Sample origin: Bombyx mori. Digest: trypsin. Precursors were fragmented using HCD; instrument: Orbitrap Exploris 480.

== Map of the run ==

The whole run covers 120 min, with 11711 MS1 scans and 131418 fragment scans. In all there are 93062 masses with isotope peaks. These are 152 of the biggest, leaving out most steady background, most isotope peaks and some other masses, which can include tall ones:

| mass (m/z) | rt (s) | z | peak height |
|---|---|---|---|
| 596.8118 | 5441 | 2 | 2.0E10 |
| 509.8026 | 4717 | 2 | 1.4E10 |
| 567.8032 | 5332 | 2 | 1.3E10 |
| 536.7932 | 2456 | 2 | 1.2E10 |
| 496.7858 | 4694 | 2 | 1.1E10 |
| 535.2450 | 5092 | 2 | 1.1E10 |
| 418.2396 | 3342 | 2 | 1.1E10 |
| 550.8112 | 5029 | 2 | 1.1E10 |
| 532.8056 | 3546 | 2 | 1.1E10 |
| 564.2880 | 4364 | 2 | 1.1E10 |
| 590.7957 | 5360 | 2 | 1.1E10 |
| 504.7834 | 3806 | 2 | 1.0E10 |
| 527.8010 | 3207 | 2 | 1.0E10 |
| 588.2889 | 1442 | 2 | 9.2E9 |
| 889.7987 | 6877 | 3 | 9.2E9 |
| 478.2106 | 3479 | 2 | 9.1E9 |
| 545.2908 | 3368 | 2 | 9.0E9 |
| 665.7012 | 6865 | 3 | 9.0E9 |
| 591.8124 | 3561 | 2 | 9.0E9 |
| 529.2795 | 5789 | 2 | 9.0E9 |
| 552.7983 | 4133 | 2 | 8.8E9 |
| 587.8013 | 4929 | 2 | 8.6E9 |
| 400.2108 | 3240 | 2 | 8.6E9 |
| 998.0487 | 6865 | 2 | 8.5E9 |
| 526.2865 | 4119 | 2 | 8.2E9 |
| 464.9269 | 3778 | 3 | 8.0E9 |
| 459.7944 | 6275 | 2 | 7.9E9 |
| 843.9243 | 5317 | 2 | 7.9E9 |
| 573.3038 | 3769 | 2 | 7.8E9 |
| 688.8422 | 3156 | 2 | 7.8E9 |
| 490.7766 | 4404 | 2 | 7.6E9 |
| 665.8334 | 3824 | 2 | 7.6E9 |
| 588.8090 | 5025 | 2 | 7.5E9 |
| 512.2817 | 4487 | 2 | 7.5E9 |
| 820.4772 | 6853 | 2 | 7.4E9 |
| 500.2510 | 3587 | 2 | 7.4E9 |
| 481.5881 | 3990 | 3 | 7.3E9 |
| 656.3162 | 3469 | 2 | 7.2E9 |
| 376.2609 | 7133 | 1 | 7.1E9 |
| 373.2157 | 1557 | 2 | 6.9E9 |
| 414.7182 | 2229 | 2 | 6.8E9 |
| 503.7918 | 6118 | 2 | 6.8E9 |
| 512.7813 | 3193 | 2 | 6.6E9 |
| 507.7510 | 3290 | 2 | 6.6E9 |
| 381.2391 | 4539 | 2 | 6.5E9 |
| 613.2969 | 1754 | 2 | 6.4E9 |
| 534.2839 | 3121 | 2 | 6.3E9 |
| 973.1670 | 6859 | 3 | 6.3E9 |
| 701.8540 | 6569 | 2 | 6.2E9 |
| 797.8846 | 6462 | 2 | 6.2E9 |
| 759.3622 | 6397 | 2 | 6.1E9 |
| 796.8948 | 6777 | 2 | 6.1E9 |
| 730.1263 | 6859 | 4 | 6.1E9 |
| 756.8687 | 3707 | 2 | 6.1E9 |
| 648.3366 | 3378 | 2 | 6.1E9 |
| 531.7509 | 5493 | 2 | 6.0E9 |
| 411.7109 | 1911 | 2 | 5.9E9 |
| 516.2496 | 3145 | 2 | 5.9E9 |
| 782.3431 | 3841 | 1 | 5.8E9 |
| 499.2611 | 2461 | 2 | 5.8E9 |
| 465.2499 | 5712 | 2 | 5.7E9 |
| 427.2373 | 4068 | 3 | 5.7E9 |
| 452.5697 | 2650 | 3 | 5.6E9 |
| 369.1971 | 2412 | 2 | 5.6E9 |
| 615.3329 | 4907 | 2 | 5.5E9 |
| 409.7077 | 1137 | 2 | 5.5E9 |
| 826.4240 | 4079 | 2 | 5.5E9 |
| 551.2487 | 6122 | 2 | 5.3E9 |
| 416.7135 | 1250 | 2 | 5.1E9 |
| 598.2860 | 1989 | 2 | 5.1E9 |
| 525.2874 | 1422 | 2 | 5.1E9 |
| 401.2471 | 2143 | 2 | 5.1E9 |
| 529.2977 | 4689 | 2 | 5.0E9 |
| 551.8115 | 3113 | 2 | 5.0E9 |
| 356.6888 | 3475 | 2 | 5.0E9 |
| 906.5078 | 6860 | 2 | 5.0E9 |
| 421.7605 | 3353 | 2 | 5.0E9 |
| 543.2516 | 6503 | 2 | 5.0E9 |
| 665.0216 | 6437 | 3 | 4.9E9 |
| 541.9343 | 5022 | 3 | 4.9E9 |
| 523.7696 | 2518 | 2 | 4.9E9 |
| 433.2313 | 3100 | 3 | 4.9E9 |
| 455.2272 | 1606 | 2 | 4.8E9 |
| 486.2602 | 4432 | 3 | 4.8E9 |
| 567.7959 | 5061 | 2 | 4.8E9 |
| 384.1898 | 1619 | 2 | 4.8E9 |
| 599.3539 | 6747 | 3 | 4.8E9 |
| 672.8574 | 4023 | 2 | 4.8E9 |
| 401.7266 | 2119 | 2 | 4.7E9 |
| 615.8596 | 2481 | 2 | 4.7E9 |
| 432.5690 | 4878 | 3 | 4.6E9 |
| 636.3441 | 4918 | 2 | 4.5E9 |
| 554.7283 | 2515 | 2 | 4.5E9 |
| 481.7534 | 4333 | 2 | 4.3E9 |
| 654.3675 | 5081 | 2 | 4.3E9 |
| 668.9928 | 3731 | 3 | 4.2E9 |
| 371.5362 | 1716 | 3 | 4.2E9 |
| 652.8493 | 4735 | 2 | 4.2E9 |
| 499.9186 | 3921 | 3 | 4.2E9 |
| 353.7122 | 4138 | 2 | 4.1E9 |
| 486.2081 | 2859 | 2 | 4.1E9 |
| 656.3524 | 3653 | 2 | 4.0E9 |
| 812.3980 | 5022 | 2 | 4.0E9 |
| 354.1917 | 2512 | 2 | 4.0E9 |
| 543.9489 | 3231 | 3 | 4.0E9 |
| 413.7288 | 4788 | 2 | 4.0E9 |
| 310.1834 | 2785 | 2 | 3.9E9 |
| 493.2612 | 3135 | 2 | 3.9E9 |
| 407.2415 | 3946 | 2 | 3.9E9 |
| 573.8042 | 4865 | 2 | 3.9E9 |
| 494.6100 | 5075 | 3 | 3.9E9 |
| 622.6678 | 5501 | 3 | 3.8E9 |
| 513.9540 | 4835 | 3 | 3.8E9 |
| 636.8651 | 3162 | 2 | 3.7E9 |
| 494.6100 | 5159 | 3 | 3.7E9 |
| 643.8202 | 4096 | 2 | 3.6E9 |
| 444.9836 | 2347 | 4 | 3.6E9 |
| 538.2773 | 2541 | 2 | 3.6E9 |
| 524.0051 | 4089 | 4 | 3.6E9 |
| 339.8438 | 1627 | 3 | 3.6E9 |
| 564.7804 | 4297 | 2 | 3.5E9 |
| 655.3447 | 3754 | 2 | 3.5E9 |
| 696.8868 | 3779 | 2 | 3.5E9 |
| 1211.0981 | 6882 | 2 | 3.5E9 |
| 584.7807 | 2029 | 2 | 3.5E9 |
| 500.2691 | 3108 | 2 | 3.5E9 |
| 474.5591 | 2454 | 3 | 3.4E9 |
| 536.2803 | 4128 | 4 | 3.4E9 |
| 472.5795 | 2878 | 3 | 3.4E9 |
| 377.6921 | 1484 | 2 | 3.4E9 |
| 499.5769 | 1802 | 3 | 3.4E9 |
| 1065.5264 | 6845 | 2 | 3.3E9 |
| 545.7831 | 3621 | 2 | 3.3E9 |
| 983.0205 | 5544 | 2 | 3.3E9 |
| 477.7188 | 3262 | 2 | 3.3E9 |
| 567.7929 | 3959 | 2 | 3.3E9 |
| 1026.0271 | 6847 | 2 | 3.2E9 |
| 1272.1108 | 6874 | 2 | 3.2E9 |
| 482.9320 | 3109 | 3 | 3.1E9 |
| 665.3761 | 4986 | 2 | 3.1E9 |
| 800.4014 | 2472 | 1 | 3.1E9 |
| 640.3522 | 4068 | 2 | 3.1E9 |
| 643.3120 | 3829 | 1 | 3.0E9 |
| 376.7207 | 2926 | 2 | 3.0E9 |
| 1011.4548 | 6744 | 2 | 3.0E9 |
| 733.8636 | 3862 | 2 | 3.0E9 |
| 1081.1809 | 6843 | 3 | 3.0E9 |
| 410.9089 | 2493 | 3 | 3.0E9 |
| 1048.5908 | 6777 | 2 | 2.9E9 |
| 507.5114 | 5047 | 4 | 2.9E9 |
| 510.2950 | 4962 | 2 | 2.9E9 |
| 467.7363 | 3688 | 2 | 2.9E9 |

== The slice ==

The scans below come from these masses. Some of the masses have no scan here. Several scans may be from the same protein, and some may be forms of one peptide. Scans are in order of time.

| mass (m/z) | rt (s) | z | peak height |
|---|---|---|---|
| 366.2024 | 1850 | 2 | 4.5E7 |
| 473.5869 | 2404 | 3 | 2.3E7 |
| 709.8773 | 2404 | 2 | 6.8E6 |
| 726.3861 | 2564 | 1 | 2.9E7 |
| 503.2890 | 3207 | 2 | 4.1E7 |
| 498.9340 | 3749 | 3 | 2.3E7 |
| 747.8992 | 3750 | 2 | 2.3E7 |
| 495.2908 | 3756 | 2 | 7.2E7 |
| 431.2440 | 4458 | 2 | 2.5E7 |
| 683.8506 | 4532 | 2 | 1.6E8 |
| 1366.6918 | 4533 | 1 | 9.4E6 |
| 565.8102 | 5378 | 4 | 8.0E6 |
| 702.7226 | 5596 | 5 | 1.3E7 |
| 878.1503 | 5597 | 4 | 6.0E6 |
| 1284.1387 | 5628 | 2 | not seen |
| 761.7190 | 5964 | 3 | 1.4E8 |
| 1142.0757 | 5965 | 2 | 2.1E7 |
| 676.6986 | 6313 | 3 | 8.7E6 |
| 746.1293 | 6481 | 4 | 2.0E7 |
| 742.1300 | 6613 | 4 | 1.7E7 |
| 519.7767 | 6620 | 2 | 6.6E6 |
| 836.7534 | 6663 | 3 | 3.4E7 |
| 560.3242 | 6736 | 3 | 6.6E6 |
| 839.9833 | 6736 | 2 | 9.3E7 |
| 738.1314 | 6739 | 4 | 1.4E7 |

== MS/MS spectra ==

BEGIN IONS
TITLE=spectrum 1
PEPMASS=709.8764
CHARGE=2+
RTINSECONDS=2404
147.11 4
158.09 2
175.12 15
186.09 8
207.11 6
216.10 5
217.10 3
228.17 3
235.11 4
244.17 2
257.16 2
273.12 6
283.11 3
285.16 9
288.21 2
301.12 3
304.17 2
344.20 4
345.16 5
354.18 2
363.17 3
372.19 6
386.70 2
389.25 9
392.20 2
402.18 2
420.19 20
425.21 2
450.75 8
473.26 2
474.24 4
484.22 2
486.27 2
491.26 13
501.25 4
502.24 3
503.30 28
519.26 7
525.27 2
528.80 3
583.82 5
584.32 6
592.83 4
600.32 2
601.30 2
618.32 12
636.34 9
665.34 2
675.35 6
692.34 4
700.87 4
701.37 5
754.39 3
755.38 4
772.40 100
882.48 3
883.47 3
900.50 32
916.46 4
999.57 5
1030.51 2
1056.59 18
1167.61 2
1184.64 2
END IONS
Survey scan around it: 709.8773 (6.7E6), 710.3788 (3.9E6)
Putative peptide: FSQGVKPGN[Deamidated]NTIR
Confidence in the match: 99%
Also possible: none
Explained peaks: 772.40 -> y7 | 900.50 -> y8 | 503.30 -> y4 | 420.19 -> b4 | 1056.59 -> y10 | 175.12 -> y1 | 491.26 -> a5 | 618.32 -> y5 | 389.25 -> y3 | 285.16 -> internal-QGV | 636.34 -> y12(2+) | 450.75 -> y8(2+) | 186.09 -> internal-QG | 519.26 -> b5 | 273.12 -> internal-SQG | 584.32 -> y11-17(2+) | 207.11 -> a2 | 675.35 -> y6 | 372.19 -> internal-SQGV | 999.57 -> y9 | 583.82 -> y11-18(2+) | 216.10 -> internal-SQ | 345.16 -> b3-18 | 701.37 -> prec-17(2+) | 916.46 -> b9 | 700.87 -> prec-18(2+) | 592.83 -> y11(2+) | 501.25 -> b5-18 | 235.11 -> b2 | 755.38 -> y7-17 | 502.24 -> b5-17 | 363.17 -> b3 | 882.48 -> y8-18 | 228.17 -> internal-VK | 528.80 -> y10(2+) | 217.10 -> b2-18 | 883.47 -> y8-17 | 754.39 -> y7-18 | 402.18 -> b4-18 | 1184.64 -> y11 | 1030.51 -> b10 | 386.70 -> y7(2+) | 392.20 -> a4 | 601.30 -> y5-17 | 600.32 -> y5-18 | 288.21 -> y2 | 486.27 -> y4-17 | 158.09 -> y1-17

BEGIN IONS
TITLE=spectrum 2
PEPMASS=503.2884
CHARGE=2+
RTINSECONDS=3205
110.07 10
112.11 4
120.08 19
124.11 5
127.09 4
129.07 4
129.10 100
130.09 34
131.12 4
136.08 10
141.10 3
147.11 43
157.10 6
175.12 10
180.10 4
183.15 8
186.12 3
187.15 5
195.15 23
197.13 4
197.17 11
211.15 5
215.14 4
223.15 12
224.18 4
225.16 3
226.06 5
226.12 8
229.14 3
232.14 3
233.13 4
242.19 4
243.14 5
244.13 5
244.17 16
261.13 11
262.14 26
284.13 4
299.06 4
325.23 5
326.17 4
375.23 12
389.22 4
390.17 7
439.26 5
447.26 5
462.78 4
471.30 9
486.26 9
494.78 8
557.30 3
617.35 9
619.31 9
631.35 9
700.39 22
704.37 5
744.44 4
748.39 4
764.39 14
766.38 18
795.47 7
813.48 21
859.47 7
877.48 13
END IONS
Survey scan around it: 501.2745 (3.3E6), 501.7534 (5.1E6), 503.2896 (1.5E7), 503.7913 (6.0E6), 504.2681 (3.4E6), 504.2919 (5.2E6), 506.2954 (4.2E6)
Putative peptide: KLM[Oxidation]IELDK
Confidence in the match: 99%
Also possible: none
Explained peaks: 129.10 -> y1-18 | 147.11 -> y1 | 130.09 -> y1-17 | 262.14 -> y2 | 700.39 -> y6-64 | 813.48 -> y7-64 | 764.39 -> y6 | 877.48 -> y7 | 375.23 -> y3 | 617.35 -> y5 | 486.26 -> y4-18 | 631.35 -> b5 | 494.78 -> prec-17(2+) | 795.47 -> b7-64 | 859.47 -> b7 | 390.17 -> internal-M[Oxidation]IE | 244.13 -> y2-18 | 325.23 -> b3-64 | 242.19 -> b2 | 389.22 -> b3 | 224.18 -> b2-18 | 744.44 -> b6 | 225.16 -> b2-17

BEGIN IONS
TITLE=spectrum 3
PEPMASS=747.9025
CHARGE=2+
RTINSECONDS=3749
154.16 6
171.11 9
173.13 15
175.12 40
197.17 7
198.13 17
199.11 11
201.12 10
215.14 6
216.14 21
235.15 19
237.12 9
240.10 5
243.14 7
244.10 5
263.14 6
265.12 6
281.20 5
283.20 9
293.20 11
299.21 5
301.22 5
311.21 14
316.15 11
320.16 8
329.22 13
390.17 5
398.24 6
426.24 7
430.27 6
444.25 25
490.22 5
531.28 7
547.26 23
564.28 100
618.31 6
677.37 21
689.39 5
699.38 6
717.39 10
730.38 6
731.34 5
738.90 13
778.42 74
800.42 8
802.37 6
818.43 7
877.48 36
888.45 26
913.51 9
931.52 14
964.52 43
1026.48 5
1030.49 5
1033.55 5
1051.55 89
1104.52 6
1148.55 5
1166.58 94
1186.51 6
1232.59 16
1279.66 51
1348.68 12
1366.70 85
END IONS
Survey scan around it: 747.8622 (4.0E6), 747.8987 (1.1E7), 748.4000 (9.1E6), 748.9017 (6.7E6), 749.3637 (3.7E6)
Putative peptide: KSIDSSVTIPYER
Confidence in the match: 90%
Also possible: none
Explained peaks: 564.28 -> y4 | 1166.58 -> y10 | 1051.55 -> y9 | 1366.70 -> y12 | 778.42 -> y6 | 1279.66 -> y11 | 964.52 -> y8 | 175.12 -> y1 | 877.48 -> y7 | 444.25 -> b4 | 547.26 -> y4-17 | 677.37 -> y5 | 216.14 -> b2 | 198.13 -> b2-18 | 173.13 -> internal-SI-28 | 931.52 -> b9 | 311.21 -> b3-18 | 738.90 -> prec-18(2+) | 329.22 -> b3 | 1348.68 -> y12-18 | 199.11 -> b2-17 | 316.15 -> internal-SID | 201.12 -> internal-SI | 717.39 -> b7 | 913.51 -> b9-18 | 800.42 -> b8-18 | 818.43 -> b8 | 531.28 -> b5 | 426.24 -> b4-18 | 215.14 -> internal-TI | 618.31 -> b6 | 689.39 -> a7 | 1033.55 -> y9-18 | 301.22 -> a3 | 390.17 -> internal-PYE

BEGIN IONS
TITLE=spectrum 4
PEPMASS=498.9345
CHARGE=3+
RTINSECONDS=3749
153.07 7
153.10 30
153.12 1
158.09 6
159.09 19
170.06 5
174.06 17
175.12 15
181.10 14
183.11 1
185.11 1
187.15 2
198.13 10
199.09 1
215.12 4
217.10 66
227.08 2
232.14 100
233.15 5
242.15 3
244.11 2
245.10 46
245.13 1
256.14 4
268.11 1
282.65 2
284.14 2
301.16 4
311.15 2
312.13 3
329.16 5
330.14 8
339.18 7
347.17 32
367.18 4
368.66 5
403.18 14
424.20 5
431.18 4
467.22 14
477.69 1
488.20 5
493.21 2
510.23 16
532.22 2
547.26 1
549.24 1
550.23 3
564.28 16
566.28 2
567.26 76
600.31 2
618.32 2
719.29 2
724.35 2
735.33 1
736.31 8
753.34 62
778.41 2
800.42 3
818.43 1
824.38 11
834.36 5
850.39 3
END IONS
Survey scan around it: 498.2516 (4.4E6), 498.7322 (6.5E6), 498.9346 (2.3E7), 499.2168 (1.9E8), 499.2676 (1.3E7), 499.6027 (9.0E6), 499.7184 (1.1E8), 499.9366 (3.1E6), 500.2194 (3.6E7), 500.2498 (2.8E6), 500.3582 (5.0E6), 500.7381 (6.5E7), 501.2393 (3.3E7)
Same neutral mass as scan 3, in a different charge state and at about the same time. The peaks in common include that scan's b6, b8, y1, y4 and y6.
Putative peptide: KSIDSSVTIPYER
Confidence in the match: 90%
Also possible: none
Explained peaks: 564.28 -> y4 | 175.12 -> y1 | 467.22 -> y3 | 198.13 -> b2-18 | 339.18 -> y5(2+) | 158.09 -> y1-17 | 800.42 -> b8-18 | 282.65 -> y4(2+) | 618.32 -> b6 | 778.41 -> y6 | 600.31 -> b6-18 | 818.43 -> b8 | 547.26 -> y4-17

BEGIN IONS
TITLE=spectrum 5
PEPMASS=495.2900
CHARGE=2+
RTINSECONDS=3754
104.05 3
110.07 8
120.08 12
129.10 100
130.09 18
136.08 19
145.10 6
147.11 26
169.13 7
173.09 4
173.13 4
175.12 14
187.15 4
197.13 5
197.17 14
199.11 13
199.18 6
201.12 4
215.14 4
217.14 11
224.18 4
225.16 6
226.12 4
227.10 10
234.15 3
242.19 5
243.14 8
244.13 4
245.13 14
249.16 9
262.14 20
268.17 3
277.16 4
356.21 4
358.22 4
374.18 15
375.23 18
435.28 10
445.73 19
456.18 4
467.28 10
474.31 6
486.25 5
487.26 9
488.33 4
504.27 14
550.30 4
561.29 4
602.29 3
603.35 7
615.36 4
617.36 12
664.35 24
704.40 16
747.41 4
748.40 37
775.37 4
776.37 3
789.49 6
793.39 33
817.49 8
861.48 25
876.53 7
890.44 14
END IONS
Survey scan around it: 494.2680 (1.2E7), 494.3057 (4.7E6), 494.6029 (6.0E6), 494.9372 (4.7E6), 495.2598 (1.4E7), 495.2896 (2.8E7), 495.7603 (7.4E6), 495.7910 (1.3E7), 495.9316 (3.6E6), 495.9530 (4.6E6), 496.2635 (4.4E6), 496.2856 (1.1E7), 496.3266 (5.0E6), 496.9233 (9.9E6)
Relative to scan 2, the neutral mass is about 16.00 Da lighter. Shared peaks include that scan's b2, y1, y2, y3 and y5. Shifted by that mass: that scan's b5 to 615.36, y6 to 748.40, y7 to 861.48.
Putative peptide: KLMIELDK
Confidence in the match: 99%
Also possible: none
Explained peaks: 129.10 -> y1-18 | 748.40 -> y6 | 147.11 -> y1 | 861.48 -> y7 | 262.14 -> y2 | 130.09 -> y1-17 | 375.23 -> y3 | 374.18 -> internal-MIE | 504.27 -> y4 | 617.36 -> y5 | 487.26 -> internal-LMIE | 225.16 -> b2-17 | 242.19 -> b2 | 224.18 -> b2-18 | 244.13 -> y2-18 | 356.21 -> b6-17(2+) | 615.36 -> b5 | 358.22 -> internal-LMI | 104.05 -> imm M

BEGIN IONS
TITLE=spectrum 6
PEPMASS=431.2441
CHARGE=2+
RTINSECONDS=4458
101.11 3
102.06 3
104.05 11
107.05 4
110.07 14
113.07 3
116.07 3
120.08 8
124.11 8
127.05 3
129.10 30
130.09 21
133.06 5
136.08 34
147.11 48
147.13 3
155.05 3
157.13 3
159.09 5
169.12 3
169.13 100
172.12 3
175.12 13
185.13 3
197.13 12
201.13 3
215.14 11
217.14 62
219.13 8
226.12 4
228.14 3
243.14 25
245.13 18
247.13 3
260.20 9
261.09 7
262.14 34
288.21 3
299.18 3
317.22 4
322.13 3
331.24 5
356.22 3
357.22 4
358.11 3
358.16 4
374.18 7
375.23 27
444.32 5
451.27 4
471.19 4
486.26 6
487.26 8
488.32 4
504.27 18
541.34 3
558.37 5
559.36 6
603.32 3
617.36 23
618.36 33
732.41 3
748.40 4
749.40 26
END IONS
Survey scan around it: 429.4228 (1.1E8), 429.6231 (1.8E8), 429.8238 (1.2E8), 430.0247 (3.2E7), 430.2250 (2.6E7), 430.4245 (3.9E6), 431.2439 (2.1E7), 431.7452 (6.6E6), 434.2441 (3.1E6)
Relative to scan 5, this peptide measures about 128.09 Da lighter. Recurring here: scan 5's y1, y2, y3, y4, y5 and y6. Moved by the same mass: that scan's b5 to 487.26 (b4 here).
Putative peptide: LMIELDK
Confidence in the match: 98%
Also possible: none
Explained peaks: 217.14 -> a2 | 147.11 -> y1 | 262.14 -> y2 | 129.10 -> y1-18 | 375.23 -> y3 | 617.36 -> y5 | 130.09 -> y1-17 | 504.27 -> y4 | 245.13 -> b2 | 104.05 -> imm M | 487.26 -> b4 | 374.18 -> internal-MIE | 486.26 -> y4-18 | 358.16 -> internal-ELD | 748.40 -> y6 | 101.11 -> imm K | 356.22 -> internal-IEL | 102.06 -> imm E

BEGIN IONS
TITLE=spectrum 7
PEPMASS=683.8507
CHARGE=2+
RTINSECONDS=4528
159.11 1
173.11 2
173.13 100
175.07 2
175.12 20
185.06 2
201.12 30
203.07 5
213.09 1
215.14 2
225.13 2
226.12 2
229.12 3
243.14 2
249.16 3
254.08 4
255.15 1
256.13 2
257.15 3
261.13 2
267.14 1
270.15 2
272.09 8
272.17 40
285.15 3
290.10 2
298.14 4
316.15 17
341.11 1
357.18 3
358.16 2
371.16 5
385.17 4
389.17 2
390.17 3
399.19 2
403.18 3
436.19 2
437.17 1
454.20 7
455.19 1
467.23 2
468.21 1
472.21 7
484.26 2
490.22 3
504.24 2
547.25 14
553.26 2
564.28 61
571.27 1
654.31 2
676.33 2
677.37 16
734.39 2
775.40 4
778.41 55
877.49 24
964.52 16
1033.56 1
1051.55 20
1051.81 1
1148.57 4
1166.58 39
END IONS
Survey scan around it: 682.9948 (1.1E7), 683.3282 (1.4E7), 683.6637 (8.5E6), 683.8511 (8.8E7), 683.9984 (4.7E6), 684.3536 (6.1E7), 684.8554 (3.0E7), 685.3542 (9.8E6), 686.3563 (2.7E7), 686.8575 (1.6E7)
Compared with scan 4, the neutral mass is about 128.09 Da lighter. Recurring here: that scan's y1, y3, y4 and y6. Moved by the same mass: that scan's b6 to 490.22 (b5 here).
Putative peptide: SIDSSVTIPYER
Confidence in the match: 99%
Also possible: none
Explained peaks: 173.13 -> a2 | 564.28 -> y4 | 778.41 -> y6 | 1166.58 -> y10 | 201.12 -> b2 | 877.49 -> y7 | 1051.55 -> y9 | 175.12 -> y1 | 316.15 -> b3 | 964.52 -> y8 | 677.37 -> y5 | 547.25 -> y4-17 | 272.09 -> internal-DSS-18 | 472.21 -> b5-18 | 203.07 -> internal-DS | 1148.57 -> y10-18 | 385.17 -> b4-18 | 298.14 -> b3-18 | 490.22 -> b5 | 229.12 -> internal-ID | 390.17 -> internal-PYE | 403.18 -> b4 | 175.07 -> internal-SS | 467.23 -> y3 | 290.10 -> internal-DSS | 215.14 -> internal-TI | 185.06 -> internal-DS-18 | 261.13 -> internal-PY | 571.27 -> b6-18

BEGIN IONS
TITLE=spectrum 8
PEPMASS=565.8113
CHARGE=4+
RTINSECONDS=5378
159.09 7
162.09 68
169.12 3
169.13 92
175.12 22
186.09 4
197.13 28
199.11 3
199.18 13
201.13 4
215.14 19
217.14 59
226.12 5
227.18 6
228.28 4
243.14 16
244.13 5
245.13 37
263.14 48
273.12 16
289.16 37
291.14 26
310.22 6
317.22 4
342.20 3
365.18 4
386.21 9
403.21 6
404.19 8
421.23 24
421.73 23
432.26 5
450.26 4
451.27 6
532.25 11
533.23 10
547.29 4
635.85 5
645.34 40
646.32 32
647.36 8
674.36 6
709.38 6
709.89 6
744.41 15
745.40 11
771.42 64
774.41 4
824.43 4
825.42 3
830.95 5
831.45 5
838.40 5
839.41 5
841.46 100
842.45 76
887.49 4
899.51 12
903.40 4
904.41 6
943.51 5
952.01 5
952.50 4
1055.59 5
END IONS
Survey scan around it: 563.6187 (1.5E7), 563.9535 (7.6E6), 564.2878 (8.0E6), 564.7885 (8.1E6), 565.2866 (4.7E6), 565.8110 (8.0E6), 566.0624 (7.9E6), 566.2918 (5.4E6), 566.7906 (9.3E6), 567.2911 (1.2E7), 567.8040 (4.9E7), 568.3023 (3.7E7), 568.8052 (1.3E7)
Putative peptide: LMIELDKFSQGVKPGNNTIR
Confidence in the match: 99%
Also possible: none
Explained peaks: 771.42 -> y7 | 217.14 -> a2 | 245.13 -> b2 | 175.12 -> y1 | 899.51 -> y8 | 386.21 -> y7(2+) | 709.89 -> y13(2+)+i | 674.36 -> y6 | 709.38 -> y13(2+) | 943.51 -> y17-17(2+) | 831.45 -> y15(2+)+i | 952.01 -> y17(2+) | 1055.59 -> y10 | 830.95 -> y15(2+) | 635.85 -> y12(2+) | 450.26 -> y8(2+) | 887.49 -> y16(2+)

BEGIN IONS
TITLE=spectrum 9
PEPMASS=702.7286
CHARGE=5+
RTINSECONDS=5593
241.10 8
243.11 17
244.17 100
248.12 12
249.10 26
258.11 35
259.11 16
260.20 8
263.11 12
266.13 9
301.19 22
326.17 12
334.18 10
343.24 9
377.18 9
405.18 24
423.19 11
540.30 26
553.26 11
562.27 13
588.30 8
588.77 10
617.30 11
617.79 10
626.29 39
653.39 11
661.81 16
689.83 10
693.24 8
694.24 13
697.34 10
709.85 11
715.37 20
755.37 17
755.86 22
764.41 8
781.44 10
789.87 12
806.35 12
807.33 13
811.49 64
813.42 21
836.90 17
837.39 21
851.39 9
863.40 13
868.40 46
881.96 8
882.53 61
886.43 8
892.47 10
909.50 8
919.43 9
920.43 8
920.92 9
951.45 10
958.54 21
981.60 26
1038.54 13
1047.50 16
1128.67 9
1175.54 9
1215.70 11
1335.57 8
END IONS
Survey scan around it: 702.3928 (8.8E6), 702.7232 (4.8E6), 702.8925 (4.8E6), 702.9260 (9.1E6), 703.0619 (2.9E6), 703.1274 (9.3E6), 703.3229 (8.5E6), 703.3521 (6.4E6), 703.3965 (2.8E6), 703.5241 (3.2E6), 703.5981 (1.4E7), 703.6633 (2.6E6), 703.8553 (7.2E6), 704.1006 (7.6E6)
Putative peptide: NQADRPADPGTAGAAEFDFC[Carbamidomethyl]GC[Carbamidomethyl]GWPHHMLVPK
Confidence in the match: 90%
Also possible: none
Explained peaks: 244.17 -> y2 | 868.40 -> b8 | 626.29 -> b13(2+) | 958.54 -> y8 | 715.37 -> internal-PHHMLV | 243.11 -> b2 | 661.81 -> b14(2+) | 863.40 -> y14(2+) | 562.27 -> b11(2+) | 789.87 -> y13(2+) | 553.26 -> b11-18(2+) | 709.85 -> y12(2+) | 588.77 -> b12-18(2+) | 697.34 -> b15(2+) | 617.79 -> b13-17(2+) | 377.18 -> b7(2+) | 343.24 -> y3 | 920.92 -> y15(2+)

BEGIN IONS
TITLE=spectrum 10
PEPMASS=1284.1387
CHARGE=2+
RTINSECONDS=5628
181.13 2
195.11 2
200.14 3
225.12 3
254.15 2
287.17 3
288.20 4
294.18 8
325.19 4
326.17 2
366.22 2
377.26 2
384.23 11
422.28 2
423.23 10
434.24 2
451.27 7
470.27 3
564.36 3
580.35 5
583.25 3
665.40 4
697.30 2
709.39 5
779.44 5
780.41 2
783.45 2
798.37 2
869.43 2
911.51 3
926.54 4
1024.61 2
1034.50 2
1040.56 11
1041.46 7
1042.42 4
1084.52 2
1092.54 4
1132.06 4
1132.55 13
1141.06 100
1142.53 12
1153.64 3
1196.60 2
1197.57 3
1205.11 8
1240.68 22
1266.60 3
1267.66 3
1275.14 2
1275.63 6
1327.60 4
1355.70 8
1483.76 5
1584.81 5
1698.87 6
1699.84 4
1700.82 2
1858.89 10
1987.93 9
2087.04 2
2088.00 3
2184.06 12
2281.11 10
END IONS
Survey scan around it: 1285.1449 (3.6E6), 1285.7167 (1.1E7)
Putative peptide: SAKPPVEC[Carbamidomethyl]NTQDSINFNTLYLR
Confidence in the match: 99%
Also possible: none
Explained peaks: 1141.06 -> y19(2+) | 1240.68 -> y10 | 1132.55 -> y19-17(2+) | 2184.06 -> y18 | 1040.56 -> y8 | 384.23 -> b4 | 423.23 -> internal-PPVE | 1858.89 -> y15 | 2281.11 -> y19 | 1987.93 -> y16 | 294.18 -> internal-PPV | 1205.11 -> y20(2+) | 1355.70 -> y11 | 451.27 -> y3 | 1275.63 -> prec-17(2+) | 1698.87 -> y14 | 1483.76 -> y12 | 709.39 -> b7 | 779.44 -> y6 | 1584.81 -> y13 | 580.35 -> b6 | 1327.60 -> b12 | 1092.54 -> y18(2+) | 288.20 -> y2 | 665.40 -> y5 | 564.36 -> y4 | 1153.64 -> y9 | 287.17 -> b3 | 200.14 -> internal-AK | 195.11 -> internal-PP | 697.30 -> internal-PPVEC[Carbamidomethyl]N | 1275.14 -> prec-18(2+) | 1084.52 -> b10 | 366.22 -> b4-18 | 1196.60 -> y20-17(2+) | 869.43 -> b8 | 326.17 -> internal-PVE | 434.24 -> y3-17

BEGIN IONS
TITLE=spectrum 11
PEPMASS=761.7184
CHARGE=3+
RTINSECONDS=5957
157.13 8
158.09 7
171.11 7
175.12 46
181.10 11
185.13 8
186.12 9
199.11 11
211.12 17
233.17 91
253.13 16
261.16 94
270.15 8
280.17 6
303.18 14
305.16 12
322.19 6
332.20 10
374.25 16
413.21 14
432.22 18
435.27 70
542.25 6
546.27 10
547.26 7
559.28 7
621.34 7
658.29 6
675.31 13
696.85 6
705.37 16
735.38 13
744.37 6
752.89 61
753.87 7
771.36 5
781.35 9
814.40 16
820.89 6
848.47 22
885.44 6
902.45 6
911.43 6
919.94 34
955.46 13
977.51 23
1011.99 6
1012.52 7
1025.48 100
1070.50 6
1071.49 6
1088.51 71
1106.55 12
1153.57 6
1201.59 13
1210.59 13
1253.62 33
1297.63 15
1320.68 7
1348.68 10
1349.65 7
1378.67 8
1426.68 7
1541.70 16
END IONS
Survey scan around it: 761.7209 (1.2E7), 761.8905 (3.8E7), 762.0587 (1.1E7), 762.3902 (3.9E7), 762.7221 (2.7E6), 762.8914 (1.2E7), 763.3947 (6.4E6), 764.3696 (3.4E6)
Putative peptide: IFIAPTVDESGKPFSFDEQR
Confidence in the match: 99%
Also possible: none
Explained peaks: 1025.48 -> y8 | 261.16 -> b2 | 233.17 -> a2 | 175.12 -> y1 | 919.94 -> y16(2+) | 432.22 -> y3 | 374.25 -> b3 | 1541.70 -> y13 | 1297.63 -> y11 | 303.18 -> y2 | 413.21 -> internal-PTVD | 955.46 -> y17(2+) | 1210.59 -> y10 | 181.10 -> internal-PT-18 | 199.11 -> internal-PT | 186.12 -> internal-GK | 781.35 -> y6 | 1426.68 -> y12 | 158.09 -> y1-17 | 171.11 -> internal-PT-28 | 820.89 -> y14(2+) | 542.25 -> internal-PTVDE | 1153.57 -> y9 | 911.43 -> y16-17(2+) | 1011.99 -> y18(2+) | 771.36 -> y13(2+)

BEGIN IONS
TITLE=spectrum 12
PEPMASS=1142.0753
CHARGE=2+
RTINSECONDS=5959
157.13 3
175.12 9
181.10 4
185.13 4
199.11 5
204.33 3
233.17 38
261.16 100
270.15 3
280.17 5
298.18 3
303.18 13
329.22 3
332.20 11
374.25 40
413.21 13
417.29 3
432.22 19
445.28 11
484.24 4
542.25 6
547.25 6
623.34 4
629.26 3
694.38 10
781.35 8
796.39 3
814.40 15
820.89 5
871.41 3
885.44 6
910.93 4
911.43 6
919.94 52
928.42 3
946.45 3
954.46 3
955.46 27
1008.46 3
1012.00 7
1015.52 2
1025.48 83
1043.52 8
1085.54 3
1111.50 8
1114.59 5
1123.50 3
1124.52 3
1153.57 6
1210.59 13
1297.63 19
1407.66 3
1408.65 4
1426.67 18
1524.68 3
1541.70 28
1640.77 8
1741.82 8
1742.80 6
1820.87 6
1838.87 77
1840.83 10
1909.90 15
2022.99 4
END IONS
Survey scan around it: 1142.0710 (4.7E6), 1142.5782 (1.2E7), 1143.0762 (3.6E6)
Same neutral mass as scan 11, in a different charge state and at about the same time. Recurring here: scan 11's y10, y11, y12, y13, y14(2+), y16(2+), y17(2+) and y18(2+).
Putative peptide: IFIAPTVDESGKPFSFDEQR
Confidence in the match: 99%
Also possible: none
Explained peaks: 261.16 -> b2 | 1025.48 -> y8 | 1838.87 -> y16 | 919.94 -> y16(2+) | 374.25 -> b3 | 233.17 -> a2 | 1541.70 -> y13 | 955.46 -> y17(2+) | 432.22 -> y3 | 1297.63 -> y11 | 1426.67 -> y12 | 1909.90 -> y17 | 1210.59 -> y10 | 413.21 -> internal-PTVD | 303.18 -> y2 | 332.20 -> internal-FIA | 445.28 -> b4 | 175.12 -> y1 | 781.35 -> y6 | 1741.82 -> y15 | 1640.77 -> y14 | 1012.00 -> y18(2+) | 542.25 -> internal-PTVDE | 1153.57 -> y9 | 1820.87 -> y16-18 | 911.43 -> y16-17(2+) | 547.25 -> y4 | 280.17 -> internal-PTV-18 | 199.11 -> internal-PT | 820.89 -> y14(2+) | 185.13 -> internal-IA | 910.93 -> y16-18(2+) | 1408.65 -> y12-18 | 181.10 -> internal-PT-18 | 2022.99 -> y18 | 417.29 -> a4 | 928.42 -> y7 | 270.15 -> internal-APT | 1008.46 -> y8-17 | 157.13 -> internal-IA-28 | 298.18 -> internal-PTV | 946.45 -> y17-18(2+) | 1085.54 -> y19(2+) | 871.41 -> y15(2+) | 1524.68 -> y13-17

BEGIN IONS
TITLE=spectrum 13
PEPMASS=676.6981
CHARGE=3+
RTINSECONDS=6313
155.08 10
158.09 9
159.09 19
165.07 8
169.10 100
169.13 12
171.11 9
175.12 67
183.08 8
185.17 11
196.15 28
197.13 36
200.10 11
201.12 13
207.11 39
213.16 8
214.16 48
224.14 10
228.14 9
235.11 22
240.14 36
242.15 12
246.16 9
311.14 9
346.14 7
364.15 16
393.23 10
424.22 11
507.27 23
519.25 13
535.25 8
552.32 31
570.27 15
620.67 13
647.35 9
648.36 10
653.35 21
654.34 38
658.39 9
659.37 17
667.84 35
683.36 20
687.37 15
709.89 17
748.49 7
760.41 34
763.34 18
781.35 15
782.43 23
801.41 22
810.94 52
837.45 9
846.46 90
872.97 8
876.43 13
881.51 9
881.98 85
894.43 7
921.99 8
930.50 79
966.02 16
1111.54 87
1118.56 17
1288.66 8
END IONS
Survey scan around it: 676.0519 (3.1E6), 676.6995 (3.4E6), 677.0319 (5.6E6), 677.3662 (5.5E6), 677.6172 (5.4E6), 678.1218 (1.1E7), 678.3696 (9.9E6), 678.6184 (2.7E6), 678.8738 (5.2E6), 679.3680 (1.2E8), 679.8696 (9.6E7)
Putative peptide: PAPAATTLSDFLRPNMAVR
Confidence in the match: 99%
Also possible: none
Explained peaks: 169.10 -> b2 | 846.46 -> y15(2+) | 881.98 -> y16(2+) | 930.50 -> y17(2+) | 175.12 -> y1 | 810.94 -> y14(2+) | 240.14 -> internal-APA | 760.41 -> y13(2+) | 552.32 -> y9(2+) | 653.35 -> y11(2+) | 709.89 -> y12(2+) | 966.02 -> y18(2+) | 687.37 -> y6 | 620.67 -> y17(3+) | 201.12 -> internal-LS | 171.11 -> internal-AV | 837.45 -> y15-18(2+) | 158.09 -> y1-17 | 1288.66 -> y11-17 | 872.97 -> y16-18(2+) | 921.99 -> y17-17(2+)

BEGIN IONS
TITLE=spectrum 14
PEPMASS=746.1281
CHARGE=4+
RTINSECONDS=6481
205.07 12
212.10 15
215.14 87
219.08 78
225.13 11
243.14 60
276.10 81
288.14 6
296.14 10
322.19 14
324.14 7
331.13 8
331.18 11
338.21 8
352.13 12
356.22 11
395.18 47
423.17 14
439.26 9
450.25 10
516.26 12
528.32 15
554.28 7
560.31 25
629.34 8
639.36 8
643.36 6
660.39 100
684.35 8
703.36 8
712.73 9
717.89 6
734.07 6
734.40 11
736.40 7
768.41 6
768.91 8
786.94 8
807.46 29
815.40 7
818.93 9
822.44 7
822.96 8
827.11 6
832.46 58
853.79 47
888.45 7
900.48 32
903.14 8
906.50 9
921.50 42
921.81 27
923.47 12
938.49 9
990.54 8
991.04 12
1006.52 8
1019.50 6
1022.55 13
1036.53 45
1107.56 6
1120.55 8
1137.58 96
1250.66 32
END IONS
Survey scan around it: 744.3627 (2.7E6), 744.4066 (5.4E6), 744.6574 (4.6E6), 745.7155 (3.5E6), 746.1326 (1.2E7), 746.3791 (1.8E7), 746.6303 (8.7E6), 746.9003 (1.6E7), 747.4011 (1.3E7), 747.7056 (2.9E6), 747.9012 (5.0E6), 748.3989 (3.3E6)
Putative peptide: AM[Oxidation]GFPFDRPAPAATTLSDFLRPNM[Oxidation]AVR
Confidence in the match: 35%
Also possible: none
Explained peaks: 276.10 -> b3 | 219.08 -> b2 | 395.18 -> a4 | 853.79 -> y23(3+) | 921.81 -> y25(3+) | 560.31 -> y9(2+) | 528.32 -> y9-64(2+) | 212.10 -> b3-64 | 423.17 -> b4 | 1022.55 -> y19(2+) | 516.26 -> internal-PFDR | 352.13 -> internal-M[Oxidation]GF | 734.40 -> y20(3+)+i | 938.49 -> y17(2+) | 818.93 -> y14(2+) | 906.50 -> y17-64(2+) | 703.36 -> y6 | 768.91 -> y13(2+)+i | 684.35 -> internal-PFDRPA | 639.36 -> y6-64 | 736.40 -> y13-64(2+) | 717.89 -> y12(2+) | 734.07 -> y20(3+) | 768.41 -> y13(2+)

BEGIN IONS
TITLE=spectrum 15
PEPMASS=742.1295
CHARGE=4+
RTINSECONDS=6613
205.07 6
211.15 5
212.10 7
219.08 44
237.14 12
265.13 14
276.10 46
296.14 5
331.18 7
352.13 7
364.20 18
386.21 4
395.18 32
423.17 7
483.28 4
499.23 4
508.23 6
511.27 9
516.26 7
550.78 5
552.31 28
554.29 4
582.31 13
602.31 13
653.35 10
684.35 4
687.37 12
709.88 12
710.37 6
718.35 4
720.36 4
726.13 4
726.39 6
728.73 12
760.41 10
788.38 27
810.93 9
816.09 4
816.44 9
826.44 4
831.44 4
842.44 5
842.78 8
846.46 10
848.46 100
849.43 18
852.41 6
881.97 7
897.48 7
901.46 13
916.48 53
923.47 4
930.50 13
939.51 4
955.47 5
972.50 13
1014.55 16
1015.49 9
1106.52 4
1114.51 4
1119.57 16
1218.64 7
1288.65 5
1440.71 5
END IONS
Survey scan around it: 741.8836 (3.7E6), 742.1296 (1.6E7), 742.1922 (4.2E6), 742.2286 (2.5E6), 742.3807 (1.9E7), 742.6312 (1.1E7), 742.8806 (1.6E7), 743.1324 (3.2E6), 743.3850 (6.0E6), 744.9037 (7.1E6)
Relative to scan 13, this peptide measures about 937.42 Da heavier. Shared peaks include that scan's y9(2+), y11(2+), y12(2+), y13(2+), y14(2+), y15(2+), y16(2+) and y17(2+). Moved by the same mass: scan 13's b2 to 1106.52 (b10 here).
Putative peptide: AM[Oxidation]GFPFDRPAPAATTLSDFLRPNMAVR
Confidence in the match: 99%
Also possible: none
Explained peaks: 848.46 -> y23(3+) | 916.48 -> y25(3+) | 276.10 -> b3 | 219.08 -> b2 | 395.18 -> a4 | 552.31 -> y9(2+) | 1014.55 -> y19(2+) | 930.50 -> y17(2+) | 687.37 -> y6 | 728.73 -> y20(3+) | 709.88 -> y12(2+) | 846.46 -> y15(2+) | 653.35 -> y11(2+) | 760.41 -> y13(2+) | 810.93 -> y14(2+) | 1218.64 -> y10 | 897.48 -> y24(3+) | 212.10 -> b3-64 | 423.17 -> b4 | 516.26 -> internal-PFDR | 881.97 -> y16(2+) | 352.13 -> internal-M[Oxidation]GF | 726.39 -> prec-64(4+)+i | 205.07 -> internal-M[Oxidation]G | 1288.65 -> y11-17 | 684.35 -> internal-PFDRPA | 826.44 -> y7-17 | 726.13 -> prec-64(4+) | 1106.52 -> b10 | 816.09 -> y22(3+)

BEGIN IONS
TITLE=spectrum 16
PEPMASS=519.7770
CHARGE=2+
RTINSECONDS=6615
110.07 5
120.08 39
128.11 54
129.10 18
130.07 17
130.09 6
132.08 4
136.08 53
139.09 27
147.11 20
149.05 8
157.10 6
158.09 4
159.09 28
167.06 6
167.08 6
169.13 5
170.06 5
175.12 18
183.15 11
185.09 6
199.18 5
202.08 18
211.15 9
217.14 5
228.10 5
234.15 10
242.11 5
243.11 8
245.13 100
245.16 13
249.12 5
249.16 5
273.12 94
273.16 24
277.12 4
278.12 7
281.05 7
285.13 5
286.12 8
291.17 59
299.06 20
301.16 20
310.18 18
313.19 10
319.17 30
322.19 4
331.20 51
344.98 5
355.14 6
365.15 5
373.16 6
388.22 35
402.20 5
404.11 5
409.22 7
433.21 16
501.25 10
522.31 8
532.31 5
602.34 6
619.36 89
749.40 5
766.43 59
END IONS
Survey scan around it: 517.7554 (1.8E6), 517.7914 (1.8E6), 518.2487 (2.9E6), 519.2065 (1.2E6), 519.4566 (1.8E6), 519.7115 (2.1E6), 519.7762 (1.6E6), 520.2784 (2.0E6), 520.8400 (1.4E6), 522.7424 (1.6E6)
Putative peptide: no reliable match

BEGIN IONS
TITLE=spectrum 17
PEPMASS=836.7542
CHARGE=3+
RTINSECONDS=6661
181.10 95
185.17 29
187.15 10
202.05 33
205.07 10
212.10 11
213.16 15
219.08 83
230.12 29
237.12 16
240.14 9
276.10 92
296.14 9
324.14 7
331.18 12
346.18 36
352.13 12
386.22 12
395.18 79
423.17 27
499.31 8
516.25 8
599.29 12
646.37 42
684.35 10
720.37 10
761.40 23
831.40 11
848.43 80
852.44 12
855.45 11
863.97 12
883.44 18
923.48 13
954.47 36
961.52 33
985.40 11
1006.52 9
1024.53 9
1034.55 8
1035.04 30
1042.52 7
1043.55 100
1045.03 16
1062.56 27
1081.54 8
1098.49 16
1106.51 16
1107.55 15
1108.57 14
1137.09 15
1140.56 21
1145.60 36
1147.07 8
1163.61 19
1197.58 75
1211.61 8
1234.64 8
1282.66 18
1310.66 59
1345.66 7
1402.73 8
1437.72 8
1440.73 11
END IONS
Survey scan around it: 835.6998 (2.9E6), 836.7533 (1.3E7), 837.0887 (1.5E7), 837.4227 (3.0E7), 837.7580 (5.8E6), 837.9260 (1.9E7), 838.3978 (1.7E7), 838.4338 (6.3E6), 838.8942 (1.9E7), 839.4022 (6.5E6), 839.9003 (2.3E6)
Against scan 15, the neutral mass is about 457.25 Da lighter. The peaks in common include scan 15's b2, b3, b4 and b10. Moved by the same mass: scan 15's y6 to 230.12 (y2 here), y10 to 761.40 (y6 here).
Putative peptide: AM[Oxidation]GFPFDRPAPAATTLSDFLRPN
Confidence in the match: 99%
Also possible: none
Explained peaks: 1043.55 -> y19(2+) | 276.10 -> b3 | 219.08 -> b2 | 848.43 -> y7 | 395.18 -> a4 | 646.37 -> y5 | 1145.60 -> y21(2+) | 961.52 -> y8 | 1035.04 -> y19-17(2+) | 230.12 -> y2 | 1062.56 -> y9 | 423.17 -> b4 | 761.40 -> y6 | 1163.61 -> y10 | 1106.51 -> b10 | 1137.09 -> y21-17(2+) | 1108.57 -> y20-17(2+) | 352.13 -> internal-M[Oxidation]GF | 386.22 -> y3 | 863.97 -> y16(2+) | 831.40 -> y7-17 | 212.10 -> y2-18 | 205.07 -> internal-M[Oxidation]G | 684.35 -> internal-PFDRPA | 240.14 -> internal-APA | 1234.64 -> y11 | 1402.73 -> y13 | 1042.52 -> b10-64

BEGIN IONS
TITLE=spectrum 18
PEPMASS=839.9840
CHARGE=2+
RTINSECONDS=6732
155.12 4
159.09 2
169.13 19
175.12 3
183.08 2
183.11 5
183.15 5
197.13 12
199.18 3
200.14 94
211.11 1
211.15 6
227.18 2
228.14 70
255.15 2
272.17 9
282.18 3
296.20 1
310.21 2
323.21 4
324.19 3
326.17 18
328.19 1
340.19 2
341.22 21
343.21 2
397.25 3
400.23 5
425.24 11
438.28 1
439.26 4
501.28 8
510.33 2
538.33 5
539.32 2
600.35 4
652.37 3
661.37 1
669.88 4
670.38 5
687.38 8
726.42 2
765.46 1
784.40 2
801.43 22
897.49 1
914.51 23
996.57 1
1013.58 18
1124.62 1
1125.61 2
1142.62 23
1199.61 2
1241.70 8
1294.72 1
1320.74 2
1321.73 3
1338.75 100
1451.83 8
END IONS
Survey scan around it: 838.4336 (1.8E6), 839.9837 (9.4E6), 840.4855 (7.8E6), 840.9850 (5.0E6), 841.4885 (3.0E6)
Putative peptide: NILPVEVLNSVTGAPR
Confidence in the match: 99%
Also possible: none
Explained peaks: 1338.75 -> y13 | 200.14 -> a2 | 228.14 -> b2 | 914.51 -> y9 | 1142.62 -> y11 | 801.43 -> y8 | 341.22 -> b3 | 169.13 -> internal-PV-28 | 326.17 -> internal-PVE | 1013.58 -> y10 | 197.13 -> internal-PV | 425.24 -> internal-PVEV | 272.17 -> y2 | 687.38 -> y7 | 1451.83 -> y14 | 1241.70 -> y12 | 501.28 -> y5 | 211.15 -> internal-LP | 400.23 -> y4 | 183.15 -> internal-LP-28 | 538.33 -> internal-PVEVL | 670.38 -> y13(2+)+i | 669.88 -> y13(2+) | 600.35 -> y6 | 323.21 -> b3-18 | 439.26 -> internal-LPVE | 1321.73 -> y13-17 | 175.12 -> y1 | 199.18 -> internal-IL-28 | 324.19 -> b3-17 | 652.37 -> internal-PVEVLN | 726.42 -> y14(2+) | 255.15 -> y2-17 | 227.18 -> internal-IL | 1125.61 -> y11-17 | 343.21 -> y3 | 784.40 -> y8-17 | 310.21 -> internal-LPV | 1320.74 -> y13-18 | 765.46 -> b7 | 1124.62 -> y11-18 | 897.49 -> y9-17 | 211.11 -> b2-17 | 328.19 -> internal-VEV

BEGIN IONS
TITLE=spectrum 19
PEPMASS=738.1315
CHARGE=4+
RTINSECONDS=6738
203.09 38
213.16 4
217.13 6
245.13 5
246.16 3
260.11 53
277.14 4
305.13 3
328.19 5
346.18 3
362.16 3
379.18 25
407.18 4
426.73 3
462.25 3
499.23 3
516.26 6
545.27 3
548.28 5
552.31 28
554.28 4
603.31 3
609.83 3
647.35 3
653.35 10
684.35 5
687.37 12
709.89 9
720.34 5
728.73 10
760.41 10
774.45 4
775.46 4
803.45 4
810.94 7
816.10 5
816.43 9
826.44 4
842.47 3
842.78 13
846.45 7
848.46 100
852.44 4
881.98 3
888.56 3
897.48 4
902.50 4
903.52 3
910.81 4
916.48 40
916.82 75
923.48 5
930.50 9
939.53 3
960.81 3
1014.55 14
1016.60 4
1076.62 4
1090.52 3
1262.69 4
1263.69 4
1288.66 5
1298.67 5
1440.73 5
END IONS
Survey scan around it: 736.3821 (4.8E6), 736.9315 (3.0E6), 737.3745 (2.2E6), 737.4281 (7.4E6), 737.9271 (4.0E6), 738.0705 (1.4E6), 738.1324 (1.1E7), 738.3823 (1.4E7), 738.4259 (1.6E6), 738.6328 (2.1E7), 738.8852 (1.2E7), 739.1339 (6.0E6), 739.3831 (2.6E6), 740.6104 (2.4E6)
Relative to scan 15, the neutral mass is about 15.99 Da lighter. The peaks in common include scan 15's y16(2+), y17(2+), y19(2+), y20(3+), y22(3+), y23(3+), y24(3+) and y25(3+). Moved by the same mass: that scan's b2 to 203.09, b3 to 260.11, b4 to 407.18, b10 to 1090.52.
Putative peptide: AMGFPFDRPAPAATTLSDFLRPNMAVR
Confidence in the match: 99%
Also possible: none
Explained peaks: 848.46 -> y23(3+) | 916.82 -> y25(3+)+i | 260.11 -> b3 | 916.48 -> y25(3+) | 203.09 -> b2 | 552.31 -> y9(2+) | 379.18 -> a4 | 1014.55 -> y19(2+) | 687.37 -> y6 | 728.73 -> y20(3+) | 653.35 -> y11(2+) | 760.41 -> y13(2+) | 709.89 -> y12(2+) | 816.43 -> y22(3+)+i | 930.50 -> y17(2+) | 846.45 -> y15(2+) | 810.94 -> y14(2+) | 516.26 -> internal-PFDR | 217.13 -> internal-FP-28 | 684.35 -> internal-PFDRPA | 816.10 -> y22(3+) | 1288.66 -> y11-17 | 245.13 -> internal-FP | 897.48 -> y24(3+) | 826.44 -> y7-17 | 407.18 -> b4 | 881.98 -> y16(2+) | 609.83 -> y10(2+) | 1090.52 -> b10 | 939.53 -> y8-17

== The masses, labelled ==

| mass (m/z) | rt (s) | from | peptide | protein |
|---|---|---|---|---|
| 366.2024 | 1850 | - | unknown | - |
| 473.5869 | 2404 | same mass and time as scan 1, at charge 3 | FSQGVKPGN[Deamidated]NTIR | Phenoloxidase subunit 1 (Q27451) |
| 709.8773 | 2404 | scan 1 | FSQGVKPGN[Deamidated]NTIR | Phenoloxidase subunit 1 (Q27451) |
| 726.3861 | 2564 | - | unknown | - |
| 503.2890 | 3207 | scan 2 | KLM[Oxidation]IELDK | Phenoloxidase subunit 1 (Q27451) |
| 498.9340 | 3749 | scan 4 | KSIDSSVTIPYER | Phenoloxidase subunit 1 (Q27451) |
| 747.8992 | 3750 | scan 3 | KSIDSSVTIPYER | Phenoloxidase subunit 1 (Q27451) |
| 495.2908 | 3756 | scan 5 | KLMIELDK | Phenoloxidase subunit 1 (Q27451) |
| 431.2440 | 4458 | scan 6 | LMIELDK | Phenoloxidase subunit 1 (Q27451) |
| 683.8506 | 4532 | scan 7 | SIDSSVTIPYER | Phenoloxidase subunit 1 (Q27451) |
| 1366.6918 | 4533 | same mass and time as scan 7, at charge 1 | SIDSSVTIPYER | Phenoloxidase subunit 1 (Q27451) |
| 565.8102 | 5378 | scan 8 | LMIELDKFSQGVKPGNNTIR | Phenoloxidase subunit 1 (Q27451) |
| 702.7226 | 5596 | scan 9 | NQADRPADPGTAGAAEFDFC[Carbamidomethyl]GC[Carbamidomethyl]GWPHHMLVPK | Phenoloxidase subunit 1 (Q27451) |
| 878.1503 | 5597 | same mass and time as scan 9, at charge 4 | NQADRPADPGTAGAAEFDFC[Carbamidomethyl]GC[Carbamidomethyl]GWPHHMLVPK | Phenoloxidase subunit 1 (Q27451) |
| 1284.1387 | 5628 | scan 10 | SAKPPVEC[Carbamidomethyl]NTQDSINFNTLYLR | Protein sleepless (A0A8R1WQX7) |
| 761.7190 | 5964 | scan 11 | IFIAPTVDESGKPFSFDEQR | Phenoloxidase subunit 1 (Q27451) |
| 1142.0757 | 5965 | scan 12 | IFIAPTVDESGKPFSFDEQR | Phenoloxidase subunit 1 (Q27451) |
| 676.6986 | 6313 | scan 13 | PAPAATTLSDFLRPNMAVR | Phenoloxidase subunit 1 (Q27451) |
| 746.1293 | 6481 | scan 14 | AM[Oxidation]GFPFDRPAPAATTLSDFLRPNM[Oxidation]AVR (only a guess) | Phenoloxidase subunit 1 (Q27451), if the peptide is right |
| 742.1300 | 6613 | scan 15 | AM[Oxidation]GFPFDRPAPAATTLSDFLRPNMAVR | Phenoloxidase subunit 1 (Q27451) |
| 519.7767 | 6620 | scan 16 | unknown | - |
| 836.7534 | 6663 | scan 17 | AM[Oxidation]GFPFDRPAPAATTLSDFLRPN | Phenoloxidase subunit 1 (Q27451) |
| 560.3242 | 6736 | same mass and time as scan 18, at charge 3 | NILPVEVLNSVTGAPR | Protein sleepless (A0A8R1WQX7) |
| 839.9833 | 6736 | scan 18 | NILPVEVLNSVTGAPR | Protein sleepless (A0A8R1WQX7) |
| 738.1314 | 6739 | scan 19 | AMGFPFDRPAPAATTLSDFLRPNMAVR | Phenoloxidase subunit 1 (Q27451) |

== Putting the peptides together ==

- Scans 1, 2, 3, 4, 5, 6, 7, 8, 9, 11, 12, 13, 15, 17 and 19: 11 peptides of Phenoloxidase subunit 1 (Q27451). These scans cover residues 504-544, 546-558, 562-593 and 642-668 of its 685 residues. Scan 14 may belong here too.
- Scans 10 and 18: 2 peptides of Protein sleepless (A0A8R1WQX7). These scans cover residues 89-126 of its 208 residues.